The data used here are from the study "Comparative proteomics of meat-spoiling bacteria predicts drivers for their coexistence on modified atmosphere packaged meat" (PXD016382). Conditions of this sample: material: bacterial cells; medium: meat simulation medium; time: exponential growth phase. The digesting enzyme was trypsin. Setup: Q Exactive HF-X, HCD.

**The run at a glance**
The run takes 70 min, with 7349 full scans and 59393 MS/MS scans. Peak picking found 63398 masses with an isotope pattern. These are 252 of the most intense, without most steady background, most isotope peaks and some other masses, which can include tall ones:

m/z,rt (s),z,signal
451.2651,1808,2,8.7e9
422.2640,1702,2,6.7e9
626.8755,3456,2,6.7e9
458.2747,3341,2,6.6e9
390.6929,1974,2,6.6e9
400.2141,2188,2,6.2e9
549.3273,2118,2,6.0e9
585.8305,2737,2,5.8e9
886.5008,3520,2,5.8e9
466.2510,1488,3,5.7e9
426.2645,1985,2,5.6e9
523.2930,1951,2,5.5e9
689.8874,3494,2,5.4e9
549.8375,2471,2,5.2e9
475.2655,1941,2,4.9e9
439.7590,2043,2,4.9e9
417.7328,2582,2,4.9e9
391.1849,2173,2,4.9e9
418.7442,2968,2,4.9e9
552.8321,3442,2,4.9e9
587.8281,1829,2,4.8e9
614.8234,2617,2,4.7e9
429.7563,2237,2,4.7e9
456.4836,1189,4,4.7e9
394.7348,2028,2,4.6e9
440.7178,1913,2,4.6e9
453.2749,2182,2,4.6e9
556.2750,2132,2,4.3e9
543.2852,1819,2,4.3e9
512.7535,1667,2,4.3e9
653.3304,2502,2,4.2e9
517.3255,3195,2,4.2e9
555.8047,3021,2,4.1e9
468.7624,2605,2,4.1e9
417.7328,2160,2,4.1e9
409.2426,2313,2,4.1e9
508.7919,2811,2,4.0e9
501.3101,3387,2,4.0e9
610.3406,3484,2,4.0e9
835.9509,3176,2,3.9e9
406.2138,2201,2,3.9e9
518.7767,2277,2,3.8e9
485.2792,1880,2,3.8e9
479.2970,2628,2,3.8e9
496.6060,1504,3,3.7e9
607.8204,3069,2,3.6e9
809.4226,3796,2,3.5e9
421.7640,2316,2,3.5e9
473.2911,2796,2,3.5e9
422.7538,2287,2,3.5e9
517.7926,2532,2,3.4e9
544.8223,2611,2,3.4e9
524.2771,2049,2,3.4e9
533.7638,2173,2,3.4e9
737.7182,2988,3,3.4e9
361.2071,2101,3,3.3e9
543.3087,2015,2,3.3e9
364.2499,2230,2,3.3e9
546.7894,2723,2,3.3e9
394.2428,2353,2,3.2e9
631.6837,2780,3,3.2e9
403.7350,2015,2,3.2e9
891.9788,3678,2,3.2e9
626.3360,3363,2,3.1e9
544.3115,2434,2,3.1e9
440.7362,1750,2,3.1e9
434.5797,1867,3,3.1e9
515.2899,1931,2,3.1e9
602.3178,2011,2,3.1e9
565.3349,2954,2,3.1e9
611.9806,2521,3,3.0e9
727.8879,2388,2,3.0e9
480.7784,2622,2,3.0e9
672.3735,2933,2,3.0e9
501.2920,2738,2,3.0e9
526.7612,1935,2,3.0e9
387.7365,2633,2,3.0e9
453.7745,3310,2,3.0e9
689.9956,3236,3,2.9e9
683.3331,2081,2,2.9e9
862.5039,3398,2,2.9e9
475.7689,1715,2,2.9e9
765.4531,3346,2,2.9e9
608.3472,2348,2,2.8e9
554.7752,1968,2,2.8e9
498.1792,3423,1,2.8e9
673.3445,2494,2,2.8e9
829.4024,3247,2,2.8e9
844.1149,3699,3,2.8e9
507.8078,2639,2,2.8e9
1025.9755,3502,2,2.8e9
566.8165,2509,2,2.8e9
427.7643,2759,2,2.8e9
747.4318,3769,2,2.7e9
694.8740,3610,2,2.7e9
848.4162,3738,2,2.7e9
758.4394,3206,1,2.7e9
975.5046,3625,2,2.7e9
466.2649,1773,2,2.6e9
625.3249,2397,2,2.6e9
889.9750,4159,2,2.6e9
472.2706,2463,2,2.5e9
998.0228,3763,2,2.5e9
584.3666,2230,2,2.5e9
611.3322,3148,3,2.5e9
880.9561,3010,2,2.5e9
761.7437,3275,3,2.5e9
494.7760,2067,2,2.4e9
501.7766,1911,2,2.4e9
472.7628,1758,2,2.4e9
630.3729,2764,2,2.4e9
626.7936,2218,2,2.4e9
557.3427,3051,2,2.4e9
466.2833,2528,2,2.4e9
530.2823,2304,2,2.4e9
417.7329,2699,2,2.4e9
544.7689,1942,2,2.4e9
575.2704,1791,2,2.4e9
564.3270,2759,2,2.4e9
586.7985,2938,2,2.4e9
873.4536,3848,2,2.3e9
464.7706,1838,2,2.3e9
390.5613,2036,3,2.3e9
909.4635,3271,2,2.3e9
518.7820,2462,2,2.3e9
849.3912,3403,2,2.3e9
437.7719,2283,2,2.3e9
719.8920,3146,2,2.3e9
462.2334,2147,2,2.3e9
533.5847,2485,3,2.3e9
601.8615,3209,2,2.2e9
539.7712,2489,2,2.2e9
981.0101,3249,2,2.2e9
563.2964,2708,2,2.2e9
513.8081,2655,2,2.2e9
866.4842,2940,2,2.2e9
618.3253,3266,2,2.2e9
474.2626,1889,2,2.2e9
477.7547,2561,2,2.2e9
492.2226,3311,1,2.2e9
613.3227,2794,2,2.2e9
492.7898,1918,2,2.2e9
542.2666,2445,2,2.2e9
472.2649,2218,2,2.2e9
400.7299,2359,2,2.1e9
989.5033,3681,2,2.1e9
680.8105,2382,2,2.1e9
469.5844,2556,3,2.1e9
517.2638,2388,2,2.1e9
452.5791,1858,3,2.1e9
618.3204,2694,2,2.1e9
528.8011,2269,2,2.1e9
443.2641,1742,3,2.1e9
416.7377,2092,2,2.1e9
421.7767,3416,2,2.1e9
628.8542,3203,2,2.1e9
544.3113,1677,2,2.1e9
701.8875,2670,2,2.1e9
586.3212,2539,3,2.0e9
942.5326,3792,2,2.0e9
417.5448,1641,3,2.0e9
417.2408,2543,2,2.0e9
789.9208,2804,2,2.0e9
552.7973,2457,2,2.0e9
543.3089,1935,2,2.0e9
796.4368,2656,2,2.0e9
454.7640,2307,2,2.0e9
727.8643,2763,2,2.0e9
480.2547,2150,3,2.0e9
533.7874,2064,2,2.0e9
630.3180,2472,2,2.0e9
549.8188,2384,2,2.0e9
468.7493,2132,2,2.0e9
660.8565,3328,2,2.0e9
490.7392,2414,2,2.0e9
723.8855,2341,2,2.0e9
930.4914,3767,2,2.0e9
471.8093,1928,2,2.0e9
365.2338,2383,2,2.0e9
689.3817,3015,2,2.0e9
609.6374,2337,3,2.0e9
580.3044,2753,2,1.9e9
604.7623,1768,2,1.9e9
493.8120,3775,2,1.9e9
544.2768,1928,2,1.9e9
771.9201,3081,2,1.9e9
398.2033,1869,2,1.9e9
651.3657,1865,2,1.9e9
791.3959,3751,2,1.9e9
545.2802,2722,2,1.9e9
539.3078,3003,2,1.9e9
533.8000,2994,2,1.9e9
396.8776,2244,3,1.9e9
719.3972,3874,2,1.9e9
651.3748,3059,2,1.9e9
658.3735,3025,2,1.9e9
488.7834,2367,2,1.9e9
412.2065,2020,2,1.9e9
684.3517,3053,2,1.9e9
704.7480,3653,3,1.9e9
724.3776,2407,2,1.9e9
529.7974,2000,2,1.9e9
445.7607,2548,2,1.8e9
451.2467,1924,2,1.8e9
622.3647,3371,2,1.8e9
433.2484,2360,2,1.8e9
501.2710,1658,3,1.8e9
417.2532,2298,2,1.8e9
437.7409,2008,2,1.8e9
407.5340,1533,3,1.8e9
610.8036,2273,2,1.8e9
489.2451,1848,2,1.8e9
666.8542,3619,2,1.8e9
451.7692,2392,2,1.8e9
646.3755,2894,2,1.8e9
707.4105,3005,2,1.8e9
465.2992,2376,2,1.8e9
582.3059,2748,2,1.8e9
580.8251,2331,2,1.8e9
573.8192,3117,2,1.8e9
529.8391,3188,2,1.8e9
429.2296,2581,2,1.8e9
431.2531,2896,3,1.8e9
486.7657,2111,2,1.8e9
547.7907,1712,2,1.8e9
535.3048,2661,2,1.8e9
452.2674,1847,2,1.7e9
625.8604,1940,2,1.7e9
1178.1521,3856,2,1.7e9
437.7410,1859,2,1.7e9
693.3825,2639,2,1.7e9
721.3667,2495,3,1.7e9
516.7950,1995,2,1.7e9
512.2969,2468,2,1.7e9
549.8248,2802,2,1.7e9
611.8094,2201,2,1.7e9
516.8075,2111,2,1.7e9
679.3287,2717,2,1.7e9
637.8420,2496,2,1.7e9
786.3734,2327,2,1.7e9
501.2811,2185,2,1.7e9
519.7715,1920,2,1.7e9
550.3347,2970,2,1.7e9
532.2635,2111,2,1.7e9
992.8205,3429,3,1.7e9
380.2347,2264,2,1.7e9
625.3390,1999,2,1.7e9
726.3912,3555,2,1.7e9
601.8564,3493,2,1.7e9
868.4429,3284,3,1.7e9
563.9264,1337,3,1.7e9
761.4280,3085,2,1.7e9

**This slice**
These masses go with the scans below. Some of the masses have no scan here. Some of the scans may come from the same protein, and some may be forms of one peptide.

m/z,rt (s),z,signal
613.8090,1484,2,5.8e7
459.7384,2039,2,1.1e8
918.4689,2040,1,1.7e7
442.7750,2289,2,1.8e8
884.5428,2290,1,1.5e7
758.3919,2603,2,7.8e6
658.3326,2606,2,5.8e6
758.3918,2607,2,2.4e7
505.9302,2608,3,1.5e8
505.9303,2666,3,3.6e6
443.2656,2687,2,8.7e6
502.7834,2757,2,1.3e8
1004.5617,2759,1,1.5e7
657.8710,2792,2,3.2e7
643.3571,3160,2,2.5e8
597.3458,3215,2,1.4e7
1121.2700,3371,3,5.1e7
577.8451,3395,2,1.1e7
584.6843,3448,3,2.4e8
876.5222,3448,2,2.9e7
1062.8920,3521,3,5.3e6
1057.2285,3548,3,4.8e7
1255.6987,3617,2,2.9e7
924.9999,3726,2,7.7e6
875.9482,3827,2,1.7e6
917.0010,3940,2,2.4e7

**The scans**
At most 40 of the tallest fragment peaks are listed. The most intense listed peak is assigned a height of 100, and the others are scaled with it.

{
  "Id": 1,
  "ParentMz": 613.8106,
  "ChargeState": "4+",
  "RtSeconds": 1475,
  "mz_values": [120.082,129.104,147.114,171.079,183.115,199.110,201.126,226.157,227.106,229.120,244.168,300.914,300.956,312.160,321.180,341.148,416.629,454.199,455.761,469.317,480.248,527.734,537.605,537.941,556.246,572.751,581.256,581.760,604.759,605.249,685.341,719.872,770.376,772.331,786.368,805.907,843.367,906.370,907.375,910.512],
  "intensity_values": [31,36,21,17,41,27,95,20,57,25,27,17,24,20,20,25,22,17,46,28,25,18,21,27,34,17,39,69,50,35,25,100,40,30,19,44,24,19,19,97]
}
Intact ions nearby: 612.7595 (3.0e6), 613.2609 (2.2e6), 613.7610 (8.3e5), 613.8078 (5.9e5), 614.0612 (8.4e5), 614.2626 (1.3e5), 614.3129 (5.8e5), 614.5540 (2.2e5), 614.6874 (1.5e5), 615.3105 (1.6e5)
Assignment: EVTSDKQPEPENSTPESQPKPK
How sure: 90%
Marked peaks:
m/z 147.114: y1
m/z 244.168: y2
m/z 469.317: y4
m/z 910.512: y8
m/z 455.761: y8^2
m/z 719.872: y13^2
m/z 480.248: y13^3
m/z 229.120: b2
m/z 129.104: y1-H2O
m/z 226.157: y2-H2O
m/z 312.160: b3-H2O
m/z 770.376: b7-H2O
m/z 201.126: a2
m/z 341.148: internal PEN

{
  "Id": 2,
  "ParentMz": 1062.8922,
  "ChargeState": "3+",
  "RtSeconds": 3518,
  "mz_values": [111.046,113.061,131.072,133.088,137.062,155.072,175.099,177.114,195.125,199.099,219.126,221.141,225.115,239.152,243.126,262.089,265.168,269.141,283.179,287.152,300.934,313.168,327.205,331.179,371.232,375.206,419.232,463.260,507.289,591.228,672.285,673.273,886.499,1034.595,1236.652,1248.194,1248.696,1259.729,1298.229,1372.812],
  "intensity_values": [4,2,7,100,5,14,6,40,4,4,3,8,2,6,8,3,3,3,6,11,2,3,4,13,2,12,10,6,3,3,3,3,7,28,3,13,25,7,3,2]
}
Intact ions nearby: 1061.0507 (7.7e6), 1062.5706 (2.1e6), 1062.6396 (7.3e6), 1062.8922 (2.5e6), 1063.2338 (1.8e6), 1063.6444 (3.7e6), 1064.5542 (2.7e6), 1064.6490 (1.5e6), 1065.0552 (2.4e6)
Assignment: M(+15.99)NNNTVPVYNLNDGHILPQIALGTYQIR isolated at M+2
How sure: 40%
Also possible: M(+15.99)NNNTVPVYN(+0.98)LNDGHILPQIALGTYQIR isolated at M+1 (confidence 10%); M(+15.99)NNNTVPVYNLN(+0.98)DGHILPQIALGTYQIR isolated at M+1 (confidence 10%); another sequence or form (confidence 40%)
Either deamidation, or the instrument picked a heavier isotope.
Marked peaks (best match):
m/z 1259.729: y11
m/z 1372.812: y12
m/z 1248.194: y22^2
m/z 262.089: b2
m/z 591.228: b5
m/z 672.285: b6-H2O
m/z 673.273: b6-NH3
m/z 1248.696: y22^2 M+1

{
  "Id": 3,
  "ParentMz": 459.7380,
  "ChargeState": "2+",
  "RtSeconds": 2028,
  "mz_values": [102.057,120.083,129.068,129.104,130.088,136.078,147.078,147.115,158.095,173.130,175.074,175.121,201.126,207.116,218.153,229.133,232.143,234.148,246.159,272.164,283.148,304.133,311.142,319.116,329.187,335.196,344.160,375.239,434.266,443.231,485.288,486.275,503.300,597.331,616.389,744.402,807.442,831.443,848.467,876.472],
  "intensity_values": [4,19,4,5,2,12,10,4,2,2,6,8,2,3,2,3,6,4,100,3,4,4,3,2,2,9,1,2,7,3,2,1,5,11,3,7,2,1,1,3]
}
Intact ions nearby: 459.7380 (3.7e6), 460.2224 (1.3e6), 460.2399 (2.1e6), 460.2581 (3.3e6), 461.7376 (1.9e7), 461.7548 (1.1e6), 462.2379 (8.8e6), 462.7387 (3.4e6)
Assignment: SSFYVTSK
How sure: 99%
Marked peaks:
m/z 147.115: y1
m/z 234.148: y2
m/z 335.196: y3
m/z 434.266: y4
m/z 597.331: y5
m/z 744.402: y6
m/z 831.443: y7
m/z 175.074: b2
m/z 129.104: y1-H2O
m/z 130.088: y1-NH3
m/z 304.133: b3-H2O
m/z 147.078: a2
m/z 120.083: immonium F
m/z 136.078: immonium Y

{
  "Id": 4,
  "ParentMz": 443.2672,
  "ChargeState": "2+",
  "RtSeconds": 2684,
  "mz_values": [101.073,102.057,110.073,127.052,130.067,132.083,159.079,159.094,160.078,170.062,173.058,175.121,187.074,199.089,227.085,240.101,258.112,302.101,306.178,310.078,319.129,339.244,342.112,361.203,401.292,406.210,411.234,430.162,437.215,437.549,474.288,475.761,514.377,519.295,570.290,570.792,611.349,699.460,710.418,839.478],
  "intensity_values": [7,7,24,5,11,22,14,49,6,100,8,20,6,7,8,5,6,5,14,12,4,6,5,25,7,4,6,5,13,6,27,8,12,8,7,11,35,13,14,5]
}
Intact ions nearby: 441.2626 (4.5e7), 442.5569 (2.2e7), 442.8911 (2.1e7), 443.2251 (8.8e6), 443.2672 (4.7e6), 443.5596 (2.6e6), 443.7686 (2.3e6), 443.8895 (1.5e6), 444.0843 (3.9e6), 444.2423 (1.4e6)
Assignment: N(+0.98)AGQIILR
How sure: 75%
Also possible: another sequence or form (confidence 25%)
Marked peaks:
m/z 175.121: y1
m/z 401.292: y3
m/z 514.377: y4
m/z 699.460: y6
m/z 187.074: b2
m/z 159.079: a2
m/z 101.073: immonium Q

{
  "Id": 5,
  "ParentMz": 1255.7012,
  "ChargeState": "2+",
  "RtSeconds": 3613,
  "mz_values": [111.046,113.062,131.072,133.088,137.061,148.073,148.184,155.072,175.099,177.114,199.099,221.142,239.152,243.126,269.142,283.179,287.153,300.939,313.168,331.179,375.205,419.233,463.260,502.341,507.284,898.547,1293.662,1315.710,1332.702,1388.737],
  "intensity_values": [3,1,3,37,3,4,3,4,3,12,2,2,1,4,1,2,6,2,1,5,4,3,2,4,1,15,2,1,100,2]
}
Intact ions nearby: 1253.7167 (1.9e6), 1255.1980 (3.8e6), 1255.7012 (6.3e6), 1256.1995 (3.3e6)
Assignment: no reliable match

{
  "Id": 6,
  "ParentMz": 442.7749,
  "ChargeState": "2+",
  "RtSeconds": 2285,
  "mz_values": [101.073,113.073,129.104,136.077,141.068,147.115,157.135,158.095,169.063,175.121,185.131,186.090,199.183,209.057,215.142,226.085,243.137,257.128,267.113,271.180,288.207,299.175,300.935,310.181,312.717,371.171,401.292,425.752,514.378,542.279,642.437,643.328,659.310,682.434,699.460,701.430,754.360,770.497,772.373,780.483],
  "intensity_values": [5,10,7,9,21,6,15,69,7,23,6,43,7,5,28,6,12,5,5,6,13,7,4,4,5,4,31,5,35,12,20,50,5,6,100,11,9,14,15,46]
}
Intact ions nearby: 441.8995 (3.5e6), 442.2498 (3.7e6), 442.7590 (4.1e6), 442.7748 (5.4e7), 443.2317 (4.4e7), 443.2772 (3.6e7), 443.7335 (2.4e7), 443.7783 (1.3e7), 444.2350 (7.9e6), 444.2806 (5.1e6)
Assignment: NAGQIILR
How sure: 99%
Marked peaks:
m/z 175.121: y1
m/z 288.207: y2
m/z 401.292: y3
m/z 514.378: y4
m/z 642.437: y5
m/z 699.460: y6
m/z 770.497: y7
m/z 186.090: b2
m/z 371.171: b4
m/z 271.180: y2-NH3
m/z 682.434: y6-NH3
m/z 169.063: b2-NH3
m/z 226.085: b3-NH3
m/z 158.095: a2
m/z 257.128: internal AGQ
m/z 299.175: internal GQI
m/z 101.073: immonium Q

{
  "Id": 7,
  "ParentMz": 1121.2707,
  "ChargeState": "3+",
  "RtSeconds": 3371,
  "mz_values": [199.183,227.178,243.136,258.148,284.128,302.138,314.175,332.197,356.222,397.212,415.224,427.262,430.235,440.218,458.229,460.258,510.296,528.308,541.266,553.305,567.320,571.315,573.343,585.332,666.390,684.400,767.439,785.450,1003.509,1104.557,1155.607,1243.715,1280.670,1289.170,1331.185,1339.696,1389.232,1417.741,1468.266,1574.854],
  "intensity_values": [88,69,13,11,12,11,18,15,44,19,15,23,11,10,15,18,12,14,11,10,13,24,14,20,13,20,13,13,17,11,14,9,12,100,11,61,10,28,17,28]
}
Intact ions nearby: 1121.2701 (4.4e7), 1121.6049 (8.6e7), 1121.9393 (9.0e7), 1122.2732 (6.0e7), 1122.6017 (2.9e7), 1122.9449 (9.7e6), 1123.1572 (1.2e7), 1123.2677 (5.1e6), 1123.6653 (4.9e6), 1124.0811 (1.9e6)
Assignment: IIEATGVTPAVNQNEIHPYWIQNSLLQANK
How sure: 90%
Marked peaks:
m/z 332.197: y3
m/z 460.258: y4
m/z 573.343: y5
m/z 1574.854: y13
m/z 1155.607: y19^2
m/z 1289.170: y22^2
m/z 1339.696: y23^2
m/z 1389.232: y24^2
m/z 1417.741: y25^2
m/z 1468.266: y26^2
m/z 227.178: b2
m/z 356.222: b3
m/z 427.262: b4
m/z 528.308: b5
m/z 585.332: b6
m/z 684.400: b7
m/z 785.450: b8
m/z 1280.670: y22-NH3^2
m/z 1331.185: y23-NH3^2
m/z 510.296: b5-H2O
m/z 567.320: b6-H2O
m/z 666.390: b7-H2O
m/z 767.439: b8-H2O
m/z 199.183: a2
m/z 243.136: internal IE
m/z 258.148: internal TGV
m/z 284.128: internal EAT-H2O
m/z 302.138: internal EAT
m/z 314.175: internal IEA
m/z 415.224: internal IEAT

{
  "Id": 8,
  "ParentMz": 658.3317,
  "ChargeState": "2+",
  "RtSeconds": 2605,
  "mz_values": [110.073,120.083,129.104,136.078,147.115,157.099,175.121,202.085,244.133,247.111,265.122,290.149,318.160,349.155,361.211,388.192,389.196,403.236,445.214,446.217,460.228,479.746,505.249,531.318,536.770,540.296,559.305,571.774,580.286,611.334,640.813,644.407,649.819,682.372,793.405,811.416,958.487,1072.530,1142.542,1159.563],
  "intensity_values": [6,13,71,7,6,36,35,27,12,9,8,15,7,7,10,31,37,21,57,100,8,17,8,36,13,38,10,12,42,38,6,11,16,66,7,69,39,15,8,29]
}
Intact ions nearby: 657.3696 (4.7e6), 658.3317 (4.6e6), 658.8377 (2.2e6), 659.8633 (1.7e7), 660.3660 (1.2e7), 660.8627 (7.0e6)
Assignment: GVSNFEAAHLDR
How sure: 99%
Marked peaks:
m/z 175.121: y1
m/z 290.149: y2
m/z 403.236: y3
m/z 540.296: y4
m/z 611.334: y5
m/z 682.372: y6
m/z 811.416: y7
m/z 958.487: y8
m/z 479.746: y8^2
m/z 1072.530: y9
m/z 536.770: y9^2
m/z 1159.563: y10
m/z 580.286: y10^2
m/z 157.099: b2
m/z 244.133: b3
m/z 505.249: b5
m/z 793.405: y7-H2O
m/z 1142.542: y10-NH3
m/z 571.774: y10-NH3^2
m/z 129.104: a2
m/z 649.819: precursor-NH3^2
m/z 202.085: internal SN
m/z 349.155: internal SNF
m/z 110.073: immonium H
m/z 120.083: immonium F

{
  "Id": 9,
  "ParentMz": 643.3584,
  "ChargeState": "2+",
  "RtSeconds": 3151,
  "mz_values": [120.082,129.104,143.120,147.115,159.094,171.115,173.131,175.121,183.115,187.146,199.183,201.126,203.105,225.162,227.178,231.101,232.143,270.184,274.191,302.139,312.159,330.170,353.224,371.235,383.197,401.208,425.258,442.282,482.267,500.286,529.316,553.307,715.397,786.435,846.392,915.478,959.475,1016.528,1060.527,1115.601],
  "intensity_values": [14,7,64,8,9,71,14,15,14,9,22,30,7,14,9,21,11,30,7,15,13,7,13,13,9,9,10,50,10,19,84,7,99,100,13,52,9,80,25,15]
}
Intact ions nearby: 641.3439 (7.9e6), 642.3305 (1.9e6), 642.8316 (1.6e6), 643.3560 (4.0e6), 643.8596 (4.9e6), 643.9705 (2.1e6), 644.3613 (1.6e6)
Assignment: GIVTEAWSPLGR
How sure: 99%
Marked peaks:
m/z 175.121: y1
m/z 232.143: y2
m/z 442.282: y4
m/z 529.316: y5
m/z 715.397: y6
m/z 786.435: y7
m/z 915.478: y8
m/z 1016.528: y9
m/z 1115.601: y10
m/z 171.115: b2
m/z 270.184: b3
m/z 371.235: b4
m/z 425.258: y4-NH3
m/z 353.224: b4-H2O
m/z 482.267: b5-H2O
m/z 553.307: b6-H2O
m/z 143.120: a2
m/z 173.131: internal VT-CO
m/z 183.115: internal VT-H2O
m/z 201.126: internal VT
m/z 203.105: internal TE-CO
m/z 231.101: internal TE
m/z 302.139: internal TEA
m/z 312.159: internal VTE-H2O
m/z 330.170: internal VTE
m/z 401.208: internal VTEA
m/z 159.094: immonium W

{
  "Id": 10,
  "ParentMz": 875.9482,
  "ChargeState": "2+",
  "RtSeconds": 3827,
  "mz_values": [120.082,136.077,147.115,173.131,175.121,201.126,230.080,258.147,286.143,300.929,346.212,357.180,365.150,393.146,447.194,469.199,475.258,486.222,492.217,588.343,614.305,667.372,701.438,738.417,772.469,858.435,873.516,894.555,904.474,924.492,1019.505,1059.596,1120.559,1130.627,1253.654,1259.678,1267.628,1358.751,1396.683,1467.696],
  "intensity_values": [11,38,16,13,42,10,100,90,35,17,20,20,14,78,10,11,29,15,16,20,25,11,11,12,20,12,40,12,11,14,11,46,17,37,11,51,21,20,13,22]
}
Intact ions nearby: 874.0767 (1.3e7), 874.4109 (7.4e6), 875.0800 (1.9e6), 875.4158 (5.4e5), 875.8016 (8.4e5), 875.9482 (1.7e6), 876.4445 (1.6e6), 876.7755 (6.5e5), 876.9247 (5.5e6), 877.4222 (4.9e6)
Assignment: DNYVEAWTALIEAQK
How sure: 99%
Marked peaks:
m/z 147.115: y1
m/z 346.212: y3
m/z 475.258: y4
m/z 588.343: y5
m/z 772.469: y7
m/z 873.516: y8
m/z 1059.596: y9
m/z 1130.627: y10
m/z 1259.678: y11
m/z 1358.751: y12
m/z 230.080: b2
m/z 393.146: b3
m/z 492.217: b4
m/z 258.147: y2-NH3
m/z 365.150: a3
m/z 136.077: immonium Y

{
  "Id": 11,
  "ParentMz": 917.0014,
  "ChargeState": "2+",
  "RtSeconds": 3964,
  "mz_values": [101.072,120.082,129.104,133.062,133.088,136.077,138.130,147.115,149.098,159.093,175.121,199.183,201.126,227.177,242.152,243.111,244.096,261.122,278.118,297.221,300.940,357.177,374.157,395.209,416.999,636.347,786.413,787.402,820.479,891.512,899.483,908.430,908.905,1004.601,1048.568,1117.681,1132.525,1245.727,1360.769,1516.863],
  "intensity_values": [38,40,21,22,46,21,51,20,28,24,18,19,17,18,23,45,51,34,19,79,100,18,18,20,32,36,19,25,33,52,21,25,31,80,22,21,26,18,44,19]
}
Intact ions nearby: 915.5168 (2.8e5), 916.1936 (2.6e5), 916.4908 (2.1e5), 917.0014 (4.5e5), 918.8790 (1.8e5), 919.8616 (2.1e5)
Assignment: GMQGVDQILAAIQIGYR
How sure: 99%
Marked peaks:
m/z 175.121: y1
m/z 395.209: y3
m/z 636.347: y5
m/z 820.479: y7
m/z 891.512: y8
m/z 1004.601: y9
m/z 1117.681: y10
m/z 1245.727: y11
m/z 1360.769: y12
m/z 1516.863: y14
m/z 374.157: b4
m/z 101.072: immonium Q
m/z 136.077: immonium Y

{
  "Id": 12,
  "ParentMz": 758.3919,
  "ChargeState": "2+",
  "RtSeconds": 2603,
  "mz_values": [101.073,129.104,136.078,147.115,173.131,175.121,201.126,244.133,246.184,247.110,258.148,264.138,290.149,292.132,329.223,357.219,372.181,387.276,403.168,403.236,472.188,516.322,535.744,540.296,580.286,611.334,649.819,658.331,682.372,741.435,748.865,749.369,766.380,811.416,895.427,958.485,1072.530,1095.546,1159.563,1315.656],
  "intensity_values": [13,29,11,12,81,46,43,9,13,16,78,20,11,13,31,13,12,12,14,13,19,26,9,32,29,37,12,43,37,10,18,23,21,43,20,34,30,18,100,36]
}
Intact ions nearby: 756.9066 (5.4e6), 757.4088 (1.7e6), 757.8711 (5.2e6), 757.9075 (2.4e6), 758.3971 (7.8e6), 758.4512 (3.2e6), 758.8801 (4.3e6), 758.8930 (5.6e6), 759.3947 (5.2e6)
Relative to scan 8, this peptide measures about 200.12 Da heavier. Recurring here: scan 8's y4, y5, y6, y7, y8, y9, y10 and y10^2. Moved by the same mass: that scan's b2 to 357.219 (b4 here).
Assignment: SIGVSNFEAAHLDR
How sure: 99%
Marked peaks:
m/z 175.121: y1
m/z 290.149: y2
m/z 403.236: y3
m/z 540.296: y4
m/z 611.334: y5
m/z 682.372: y6
m/z 811.416: y7
m/z 958.485: y8
m/z 1072.530: y9
m/z 1159.563: y10
m/z 580.286: y10^2
m/z 1315.656: y12
m/z 658.331: y12^2
m/z 201.126: b2
m/z 258.148: b3
m/z 357.219: b4
m/z 649.819: y12-NH3^2
m/z 1095.546: b11-H2O
m/z 173.131: a2
m/z 329.223: a4
m/z 244.133: internal GVS

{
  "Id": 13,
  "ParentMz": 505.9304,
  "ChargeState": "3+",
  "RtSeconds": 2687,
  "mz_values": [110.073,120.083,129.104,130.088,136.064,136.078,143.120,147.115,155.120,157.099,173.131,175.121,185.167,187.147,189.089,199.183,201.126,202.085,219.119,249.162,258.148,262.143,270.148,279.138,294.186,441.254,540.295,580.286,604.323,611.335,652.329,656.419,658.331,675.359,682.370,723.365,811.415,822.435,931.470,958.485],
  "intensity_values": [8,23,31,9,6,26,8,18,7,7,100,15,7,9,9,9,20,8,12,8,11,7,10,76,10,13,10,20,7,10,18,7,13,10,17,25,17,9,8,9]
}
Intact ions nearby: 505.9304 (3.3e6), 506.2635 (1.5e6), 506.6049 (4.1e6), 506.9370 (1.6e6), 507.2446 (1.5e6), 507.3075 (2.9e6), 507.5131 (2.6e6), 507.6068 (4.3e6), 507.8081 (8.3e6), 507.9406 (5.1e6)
The same neutral mass as scan 12, in a different charge state. Recurring here: scan 12's y1, y4, y5, y6, y7, y8, y10^2 and y12^2.
Assignment: SIGVSNFEAAHLDR
How sure: 99%
Marked peaks:
m/z 175.121: y1
m/z 540.295: y4
m/z 611.335: y5
m/z 682.370: y6
m/z 811.415: y7
m/z 958.485: y8
m/z 580.286: y10^2
m/z 658.331: y12^2
m/z 201.126: b2
m/z 258.148: b3
m/z 173.131: a2
m/z 129.104: internal GV-CO
m/z 157.099: internal GV
m/z 202.085: internal SN
m/z 110.073: immonium H
m/z 120.083: immonium F

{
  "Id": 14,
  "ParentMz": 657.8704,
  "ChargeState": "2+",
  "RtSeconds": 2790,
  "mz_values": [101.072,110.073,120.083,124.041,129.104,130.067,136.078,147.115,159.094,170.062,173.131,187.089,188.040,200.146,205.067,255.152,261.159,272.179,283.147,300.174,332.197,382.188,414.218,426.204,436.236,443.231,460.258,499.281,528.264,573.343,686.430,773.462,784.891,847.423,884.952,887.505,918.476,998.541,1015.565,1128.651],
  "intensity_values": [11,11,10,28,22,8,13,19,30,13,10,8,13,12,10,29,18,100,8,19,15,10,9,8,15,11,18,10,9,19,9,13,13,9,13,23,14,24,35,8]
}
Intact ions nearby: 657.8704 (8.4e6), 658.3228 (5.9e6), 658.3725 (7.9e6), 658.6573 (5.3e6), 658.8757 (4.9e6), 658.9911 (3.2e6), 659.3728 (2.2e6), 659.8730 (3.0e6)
Relative to scan 7, the neutral mass is about 2047.06 Da lighter. The peaks in common include that scan's y3, y4 and y5.
Assignment: WIQNSLLQANK
How sure: 99%
Marked peaks:
m/z 147.115: y1
m/z 261.159: y2
m/z 332.197: y3
m/z 460.258: y4
m/z 573.343: y5
m/z 686.430: y6
m/z 773.462: y7
m/z 887.505: y8
m/z 1015.565: y9
m/z 1128.651: y10
m/z 300.174: b2
m/z 129.104: y1-H2O
m/z 443.231: y4-NH3
m/z 998.541: y9-NH3
m/z 499.281: y9-H2O^2
m/z 272.179: a2
m/z 101.072: immonium Q
m/z 159.094: immonium W

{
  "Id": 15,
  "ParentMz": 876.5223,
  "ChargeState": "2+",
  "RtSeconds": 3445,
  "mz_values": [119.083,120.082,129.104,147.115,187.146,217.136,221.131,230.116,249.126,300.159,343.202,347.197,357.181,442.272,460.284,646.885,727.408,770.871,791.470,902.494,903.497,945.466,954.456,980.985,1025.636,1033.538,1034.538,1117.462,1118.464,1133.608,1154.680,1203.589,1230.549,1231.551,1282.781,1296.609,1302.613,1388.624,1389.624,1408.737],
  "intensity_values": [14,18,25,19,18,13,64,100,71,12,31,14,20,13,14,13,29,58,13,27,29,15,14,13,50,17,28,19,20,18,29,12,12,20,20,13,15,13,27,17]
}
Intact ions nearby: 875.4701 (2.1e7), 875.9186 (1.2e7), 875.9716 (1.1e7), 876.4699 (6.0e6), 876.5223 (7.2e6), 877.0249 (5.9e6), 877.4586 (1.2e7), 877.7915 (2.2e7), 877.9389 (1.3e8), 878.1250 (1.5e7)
Assignment: GIGELKEPIILELAEK
How sure: 98%
Marked peaks:
m/z 147.115: y1
m/z 347.197: y3
m/z 460.284: y4
m/z 1025.636: y9
m/z 1154.680: y10
m/z 1282.781: y11
m/z 791.470: y14^2
m/z 357.181: b4
m/z 727.408: b7
m/z 646.885: b12^2
m/z 129.104: y1-H2O
m/z 442.272: y4-H2O
m/z 300.159: internal IGE

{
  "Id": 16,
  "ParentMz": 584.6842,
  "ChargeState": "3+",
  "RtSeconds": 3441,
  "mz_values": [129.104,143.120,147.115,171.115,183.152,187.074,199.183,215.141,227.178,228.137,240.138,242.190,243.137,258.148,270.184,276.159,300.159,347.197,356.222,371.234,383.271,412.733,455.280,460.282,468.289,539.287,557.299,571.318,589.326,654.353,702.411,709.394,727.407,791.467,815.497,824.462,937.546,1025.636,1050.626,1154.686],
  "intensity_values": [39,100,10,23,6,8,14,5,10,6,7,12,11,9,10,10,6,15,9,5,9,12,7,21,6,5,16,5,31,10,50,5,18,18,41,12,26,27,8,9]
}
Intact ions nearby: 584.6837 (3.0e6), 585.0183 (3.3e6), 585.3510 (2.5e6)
Same neutral mass as scan 15, in a different charge state and at about the same time. The peaks in common include scan 15's b7, y1, y3, y4, y9, y10 and y14^2.
Assignment: GIGELKEPIILELAEK
How sure: 99%
Marked peaks:
m/z 147.115: y1
m/z 276.159: y2
m/z 347.197: y3
m/z 460.282: y4
m/z 589.326: y5
m/z 702.411: y6
m/z 815.497: y7
m/z 1025.636: y9
m/z 1154.686: y10
m/z 791.467: y14^2
m/z 171.115: b2
m/z 228.137: b3
m/z 727.407: b7
m/z 824.462: b8
m/z 412.733: b8^2
m/z 937.546: b9
m/z 1050.626: b10
m/z 129.104: y1-H2O
m/z 258.148: y2-H2O
m/z 571.318: y5-H2O
m/z 709.394: b7-H2O
m/z 143.120: a2
m/z 187.074: internal GE
m/z 199.183: internal II-CO
m/z 215.141: internal EL-CO
m/z 227.178: internal II
m/z 242.190: internal LK
m/z 243.137: internal EL
m/z 300.159: internal IGE
m/z 356.222: internal ILE
m/z 371.234: internal ELK
m/z 468.289: internal LKEP

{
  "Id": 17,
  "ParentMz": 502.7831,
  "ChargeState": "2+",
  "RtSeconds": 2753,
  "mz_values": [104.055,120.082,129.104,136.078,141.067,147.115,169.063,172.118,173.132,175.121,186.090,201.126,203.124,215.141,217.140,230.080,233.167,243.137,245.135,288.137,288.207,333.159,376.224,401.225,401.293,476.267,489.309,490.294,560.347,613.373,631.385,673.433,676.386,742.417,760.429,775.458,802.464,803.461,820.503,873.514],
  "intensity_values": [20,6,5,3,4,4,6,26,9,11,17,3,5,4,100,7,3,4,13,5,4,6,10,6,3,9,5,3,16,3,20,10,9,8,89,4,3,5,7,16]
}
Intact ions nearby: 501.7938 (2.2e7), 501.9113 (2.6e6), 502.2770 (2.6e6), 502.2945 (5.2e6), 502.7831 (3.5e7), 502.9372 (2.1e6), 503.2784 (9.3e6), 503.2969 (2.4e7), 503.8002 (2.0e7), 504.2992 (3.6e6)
Assignment: MIEETLLR
How sure: 99%
Marked peaks:
m/z 175.121: y1
m/z 288.207: y2
m/z 401.293: y3
m/z 631.385: y5
m/z 760.429: y6
m/z 873.514: y7
m/z 245.135: b2
m/z 613.373: y5-H2O
m/z 742.417: y6-H2O
m/z 217.140: a2
m/z 215.141: internal TL
m/z 243.137: internal IE
m/z 104.055: immonium M
Likely co-fragmented peptide: ANFLAITQK (2+, m/z 503.30): y1 147.115, b2 186.090, b3 333.159, y3 376.224, y4 489.309, y5 560.347, y6 673.433, y7 820.503

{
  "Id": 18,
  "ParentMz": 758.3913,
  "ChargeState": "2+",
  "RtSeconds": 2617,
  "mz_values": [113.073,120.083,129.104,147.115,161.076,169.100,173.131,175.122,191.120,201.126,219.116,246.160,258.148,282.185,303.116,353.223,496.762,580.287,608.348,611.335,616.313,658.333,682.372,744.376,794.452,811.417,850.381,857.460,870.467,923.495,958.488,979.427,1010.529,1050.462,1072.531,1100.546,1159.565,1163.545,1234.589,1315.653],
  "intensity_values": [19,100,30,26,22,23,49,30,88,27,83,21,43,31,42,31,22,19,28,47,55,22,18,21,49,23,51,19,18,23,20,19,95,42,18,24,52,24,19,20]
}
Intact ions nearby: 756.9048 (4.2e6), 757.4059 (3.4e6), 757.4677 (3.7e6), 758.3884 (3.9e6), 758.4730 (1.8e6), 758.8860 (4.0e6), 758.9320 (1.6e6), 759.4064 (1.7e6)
Same precursor as scan 12 and at about the same time. Shared peaks include scan 12's y6, y7, y8, y9, y10, y10^2, y12 and y12^2.
Assignment: SIGVSNFEAAHLDR
How sure: 99%
Marked peaks:
m/z 175.122: y1
m/z 611.335: y5
m/z 682.372: y6
m/z 811.417: y7
m/z 958.488: y8
m/z 1072.531: y9
m/z 1159.565: y10
m/z 580.287: y10^2
m/z 1315.653: y12
m/z 658.333: y12^2
m/z 201.126: b2
m/z 258.148: b3
m/z 173.131: a2
m/z 120.083: immonium F

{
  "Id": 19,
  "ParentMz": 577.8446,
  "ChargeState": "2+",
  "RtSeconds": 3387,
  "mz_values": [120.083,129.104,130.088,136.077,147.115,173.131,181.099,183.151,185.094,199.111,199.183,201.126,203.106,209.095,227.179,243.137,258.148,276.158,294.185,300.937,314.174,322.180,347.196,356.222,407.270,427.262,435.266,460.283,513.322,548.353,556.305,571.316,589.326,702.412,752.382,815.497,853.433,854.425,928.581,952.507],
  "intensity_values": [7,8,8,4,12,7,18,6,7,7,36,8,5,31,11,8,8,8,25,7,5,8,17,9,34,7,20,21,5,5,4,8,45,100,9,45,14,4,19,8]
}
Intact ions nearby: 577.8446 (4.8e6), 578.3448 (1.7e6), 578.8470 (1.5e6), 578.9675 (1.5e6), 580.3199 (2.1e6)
Against scan 15, the neutral mass is about 597.36 Da lighter. Shared peaks include scan 15's y1, y3 and y4.
Assignment: EPIILELAEK
How sure: 99%
Marked peaks:
m/z 147.115: y1
m/z 276.158: y2
m/z 347.196: y3
m/z 460.283: y4
m/z 589.326: y5
m/z 702.412: y6
m/z 815.497: y7
m/z 928.581: y8
m/z 513.322: y9^2
m/z 129.104: y1-H2O
m/z 130.088: y1-NH3
m/z 258.148: y2-H2O
m/z 571.316: y5-H2O
m/z 209.095: b2-H2O
m/z 322.180: b3-H2O
m/z 435.266: b4-H2O
m/z 548.353: b5-H2O
m/z 199.111: a2
m/z 199.183: internal II-CO
m/z 227.179: internal II
m/z 243.137: internal LE
m/z 314.174: internal ELA
m/z 356.222: internal ILE
m/z 427.262: internal LELA

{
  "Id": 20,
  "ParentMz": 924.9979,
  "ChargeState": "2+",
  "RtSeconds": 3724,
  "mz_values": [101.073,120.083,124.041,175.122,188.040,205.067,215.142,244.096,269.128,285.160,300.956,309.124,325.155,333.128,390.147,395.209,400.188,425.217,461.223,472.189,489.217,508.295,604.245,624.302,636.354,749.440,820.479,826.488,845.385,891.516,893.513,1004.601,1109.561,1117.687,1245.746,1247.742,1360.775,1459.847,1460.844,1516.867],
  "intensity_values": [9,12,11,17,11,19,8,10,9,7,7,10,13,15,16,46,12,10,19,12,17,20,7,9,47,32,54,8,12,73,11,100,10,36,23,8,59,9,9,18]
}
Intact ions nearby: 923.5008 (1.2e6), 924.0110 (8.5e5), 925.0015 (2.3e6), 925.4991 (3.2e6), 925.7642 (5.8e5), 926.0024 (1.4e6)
Relative to scan 11, this peptide measures about 15.99 Da heavier. The peaks in common include scan 11's y5, y7, y8, y9, y10, y11, y12 and y14. Moved by the same mass: scan 11's b4 to 390.147.
Assignment: GM(+15.99)QGVDQILAAIQIGYR
How sure: 99%
Marked peaks:
m/z 175.122: y1
m/z 395.209: y3
m/z 508.295: y4
m/z 636.354: y5
m/z 749.440: y6
m/z 820.479: y7
m/z 891.516: y8
m/z 1004.601: y9
m/z 1117.687: y10
m/z 1245.746: y11
m/z 1360.775: y12
m/z 1459.847: y13
m/z 1516.867: y14
m/z 205.067: b2
m/z 333.128: b3
m/z 390.147: b4
m/z 489.217: b5
m/z 604.245: b6
m/z 845.385: b8
m/z 269.128: b3-CH4SO
m/z 425.217: b5-CH4SO
m/z 472.189: b5-NH3
m/z 461.223: a5
m/z 244.096: internal DQ
m/z 285.160: internal QGV
m/z 400.188: internal QGVD
m/z 101.073: immonium Q
m/z 1460.844: y13 M+1

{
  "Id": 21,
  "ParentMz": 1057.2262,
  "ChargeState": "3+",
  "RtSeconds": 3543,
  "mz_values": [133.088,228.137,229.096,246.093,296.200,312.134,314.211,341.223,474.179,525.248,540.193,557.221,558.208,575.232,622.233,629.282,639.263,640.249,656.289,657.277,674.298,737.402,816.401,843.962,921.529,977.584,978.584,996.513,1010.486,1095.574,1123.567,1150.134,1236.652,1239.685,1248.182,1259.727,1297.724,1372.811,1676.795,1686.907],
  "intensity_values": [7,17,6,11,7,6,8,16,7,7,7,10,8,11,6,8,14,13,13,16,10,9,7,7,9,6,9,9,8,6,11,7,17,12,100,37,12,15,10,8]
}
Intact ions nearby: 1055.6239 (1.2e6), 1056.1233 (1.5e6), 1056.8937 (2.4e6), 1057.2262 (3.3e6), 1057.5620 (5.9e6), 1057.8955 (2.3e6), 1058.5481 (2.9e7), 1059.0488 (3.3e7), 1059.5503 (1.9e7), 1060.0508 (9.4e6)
Assignment: MNNNTVPVYNLNDGHILPQIALGTYQIR isolated at M+1
How sure: 90%
Marked peaks:
m/z 737.402: y6
m/z 921.529: y8
m/z 1259.727: y11
m/z 1372.811: y12
m/z 1150.134: y20^2
m/z 1248.182: y22^2
m/z 1297.724: y23^2
m/z 246.093: b2
m/z 474.179: b4
m/z 575.232: b5
m/z 674.298: b6
m/z 1239.685: y22-NH3^2
m/z 557.221: b5-H2O
m/z 558.208: b5-NH3
m/z 656.289: b6-H2O
m/z 657.277: b6-NH3
m/z 228.137: internal NL
m/z 229.096: internal NN
m/z 296.200: internal VPV

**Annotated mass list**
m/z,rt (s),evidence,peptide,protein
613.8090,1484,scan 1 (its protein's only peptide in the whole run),EVTSDKQPEPENSTPESQPKPK,DNA-binding protein (A0ABS7V3P8) (rests on one peptide)
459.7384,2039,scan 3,SSFYVTSK,Aldo/keto reductase (A0A9Q3SVG5)
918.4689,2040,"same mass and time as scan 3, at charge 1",SSFYVTSK,Aldo/keto reductase (A0A9Q3SVG5)
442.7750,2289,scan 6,NAGQIILR,Aldo/keto reductase (A0A9Q3SVG5)
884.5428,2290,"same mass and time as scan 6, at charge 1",NAGQIILR,Aldo/keto reductase (A0A9Q3SVG5)
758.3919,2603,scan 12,SIGVSNFEAAHLDR,Aldo/keto reductase (A0A9Q3SVG5)
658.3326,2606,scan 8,GVSNFEAAHLDR,Aldo/keto reductase (A0A9Q3SVG5)
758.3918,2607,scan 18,SIGVSNFEAAHLDR,Aldo/keto reductase (A0A9Q3SVG5)
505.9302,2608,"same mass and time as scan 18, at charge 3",SIGVSNFEAAHLDR,Aldo/keto reductase (A0A9Q3SVG5)
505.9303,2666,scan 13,SIGVSNFEAAHLDR,Aldo/keto reductase (A0A9Q3SVG5)
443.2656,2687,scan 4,N(+0.98)AGQIILR (uncertain),"Aldo/keto reductase (A0A9Q3SVG5), if the peptide is right"
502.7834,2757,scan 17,MIEETLLR,Aldo/keto reductase (A0A9Q3SVG5)
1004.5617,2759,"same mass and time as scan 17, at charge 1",MIEETLLR,Aldo/keto reductase (A0A9Q3SVG5)
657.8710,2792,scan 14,WIQNSLLQANK,Aldo/keto reductase (A0A9Q3SVG5)
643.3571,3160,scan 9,GIVTEAWSPLGR,a variant or close relative of Aldo/keto reductase (A0A9Q3SVG5)
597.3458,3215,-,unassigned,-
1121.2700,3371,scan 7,IIEATGVTPAVNQNEIHPYWIQNSLLQANK,Aldo/keto reductase (A0A9Q3SVG5)
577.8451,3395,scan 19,EPIILELAEK,Aldo/keto reductase (A0A9Q3SVG5)
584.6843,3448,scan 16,GIGELKEPIILELAEK,Aldo/keto reductase (A0A9Q3SVG5)
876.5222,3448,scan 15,GIGELKEPIILELAEK,Aldo/keto reductase (A0A9Q3SVG5)
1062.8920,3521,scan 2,M(+15.99)NNNTVPVYNLNDGHILPQIALGTYQIR isolated at M+2 (only a guess),"Aldo/keto reductase (A0A9Q3SVG5), if the peptide is right"
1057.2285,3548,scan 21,MNNNTVPVYNLNDGHILPQIALGTYQIR isolated at M+1,Aldo/keto reductase (A0A9Q3SVG5)
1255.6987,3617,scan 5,unassigned,-
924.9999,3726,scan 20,GM(+15.99)QGVDQILAAIQIGYR,Aldo/keto reductase (A0A9Q3SVG5)
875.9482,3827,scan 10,DNYVEAWTALIEAQK,Aldo/keto reductase (A0A9Q3SVG5)
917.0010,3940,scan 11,GMQGVDQILAAIQIGYR,Aldo/keto reductase (A0A9Q3SVG5)

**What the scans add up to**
- Scans 3, 6, 7, 8, 9, 10, 11, 12, 13, 14, 15, 16, 17, 18, 19, 20 and 21: 13 peptides of Aldo/keto reductase (C122C_1179, A0A9Q3SVG5) or of its close relatives. Scans 2 and 4 may belong here too.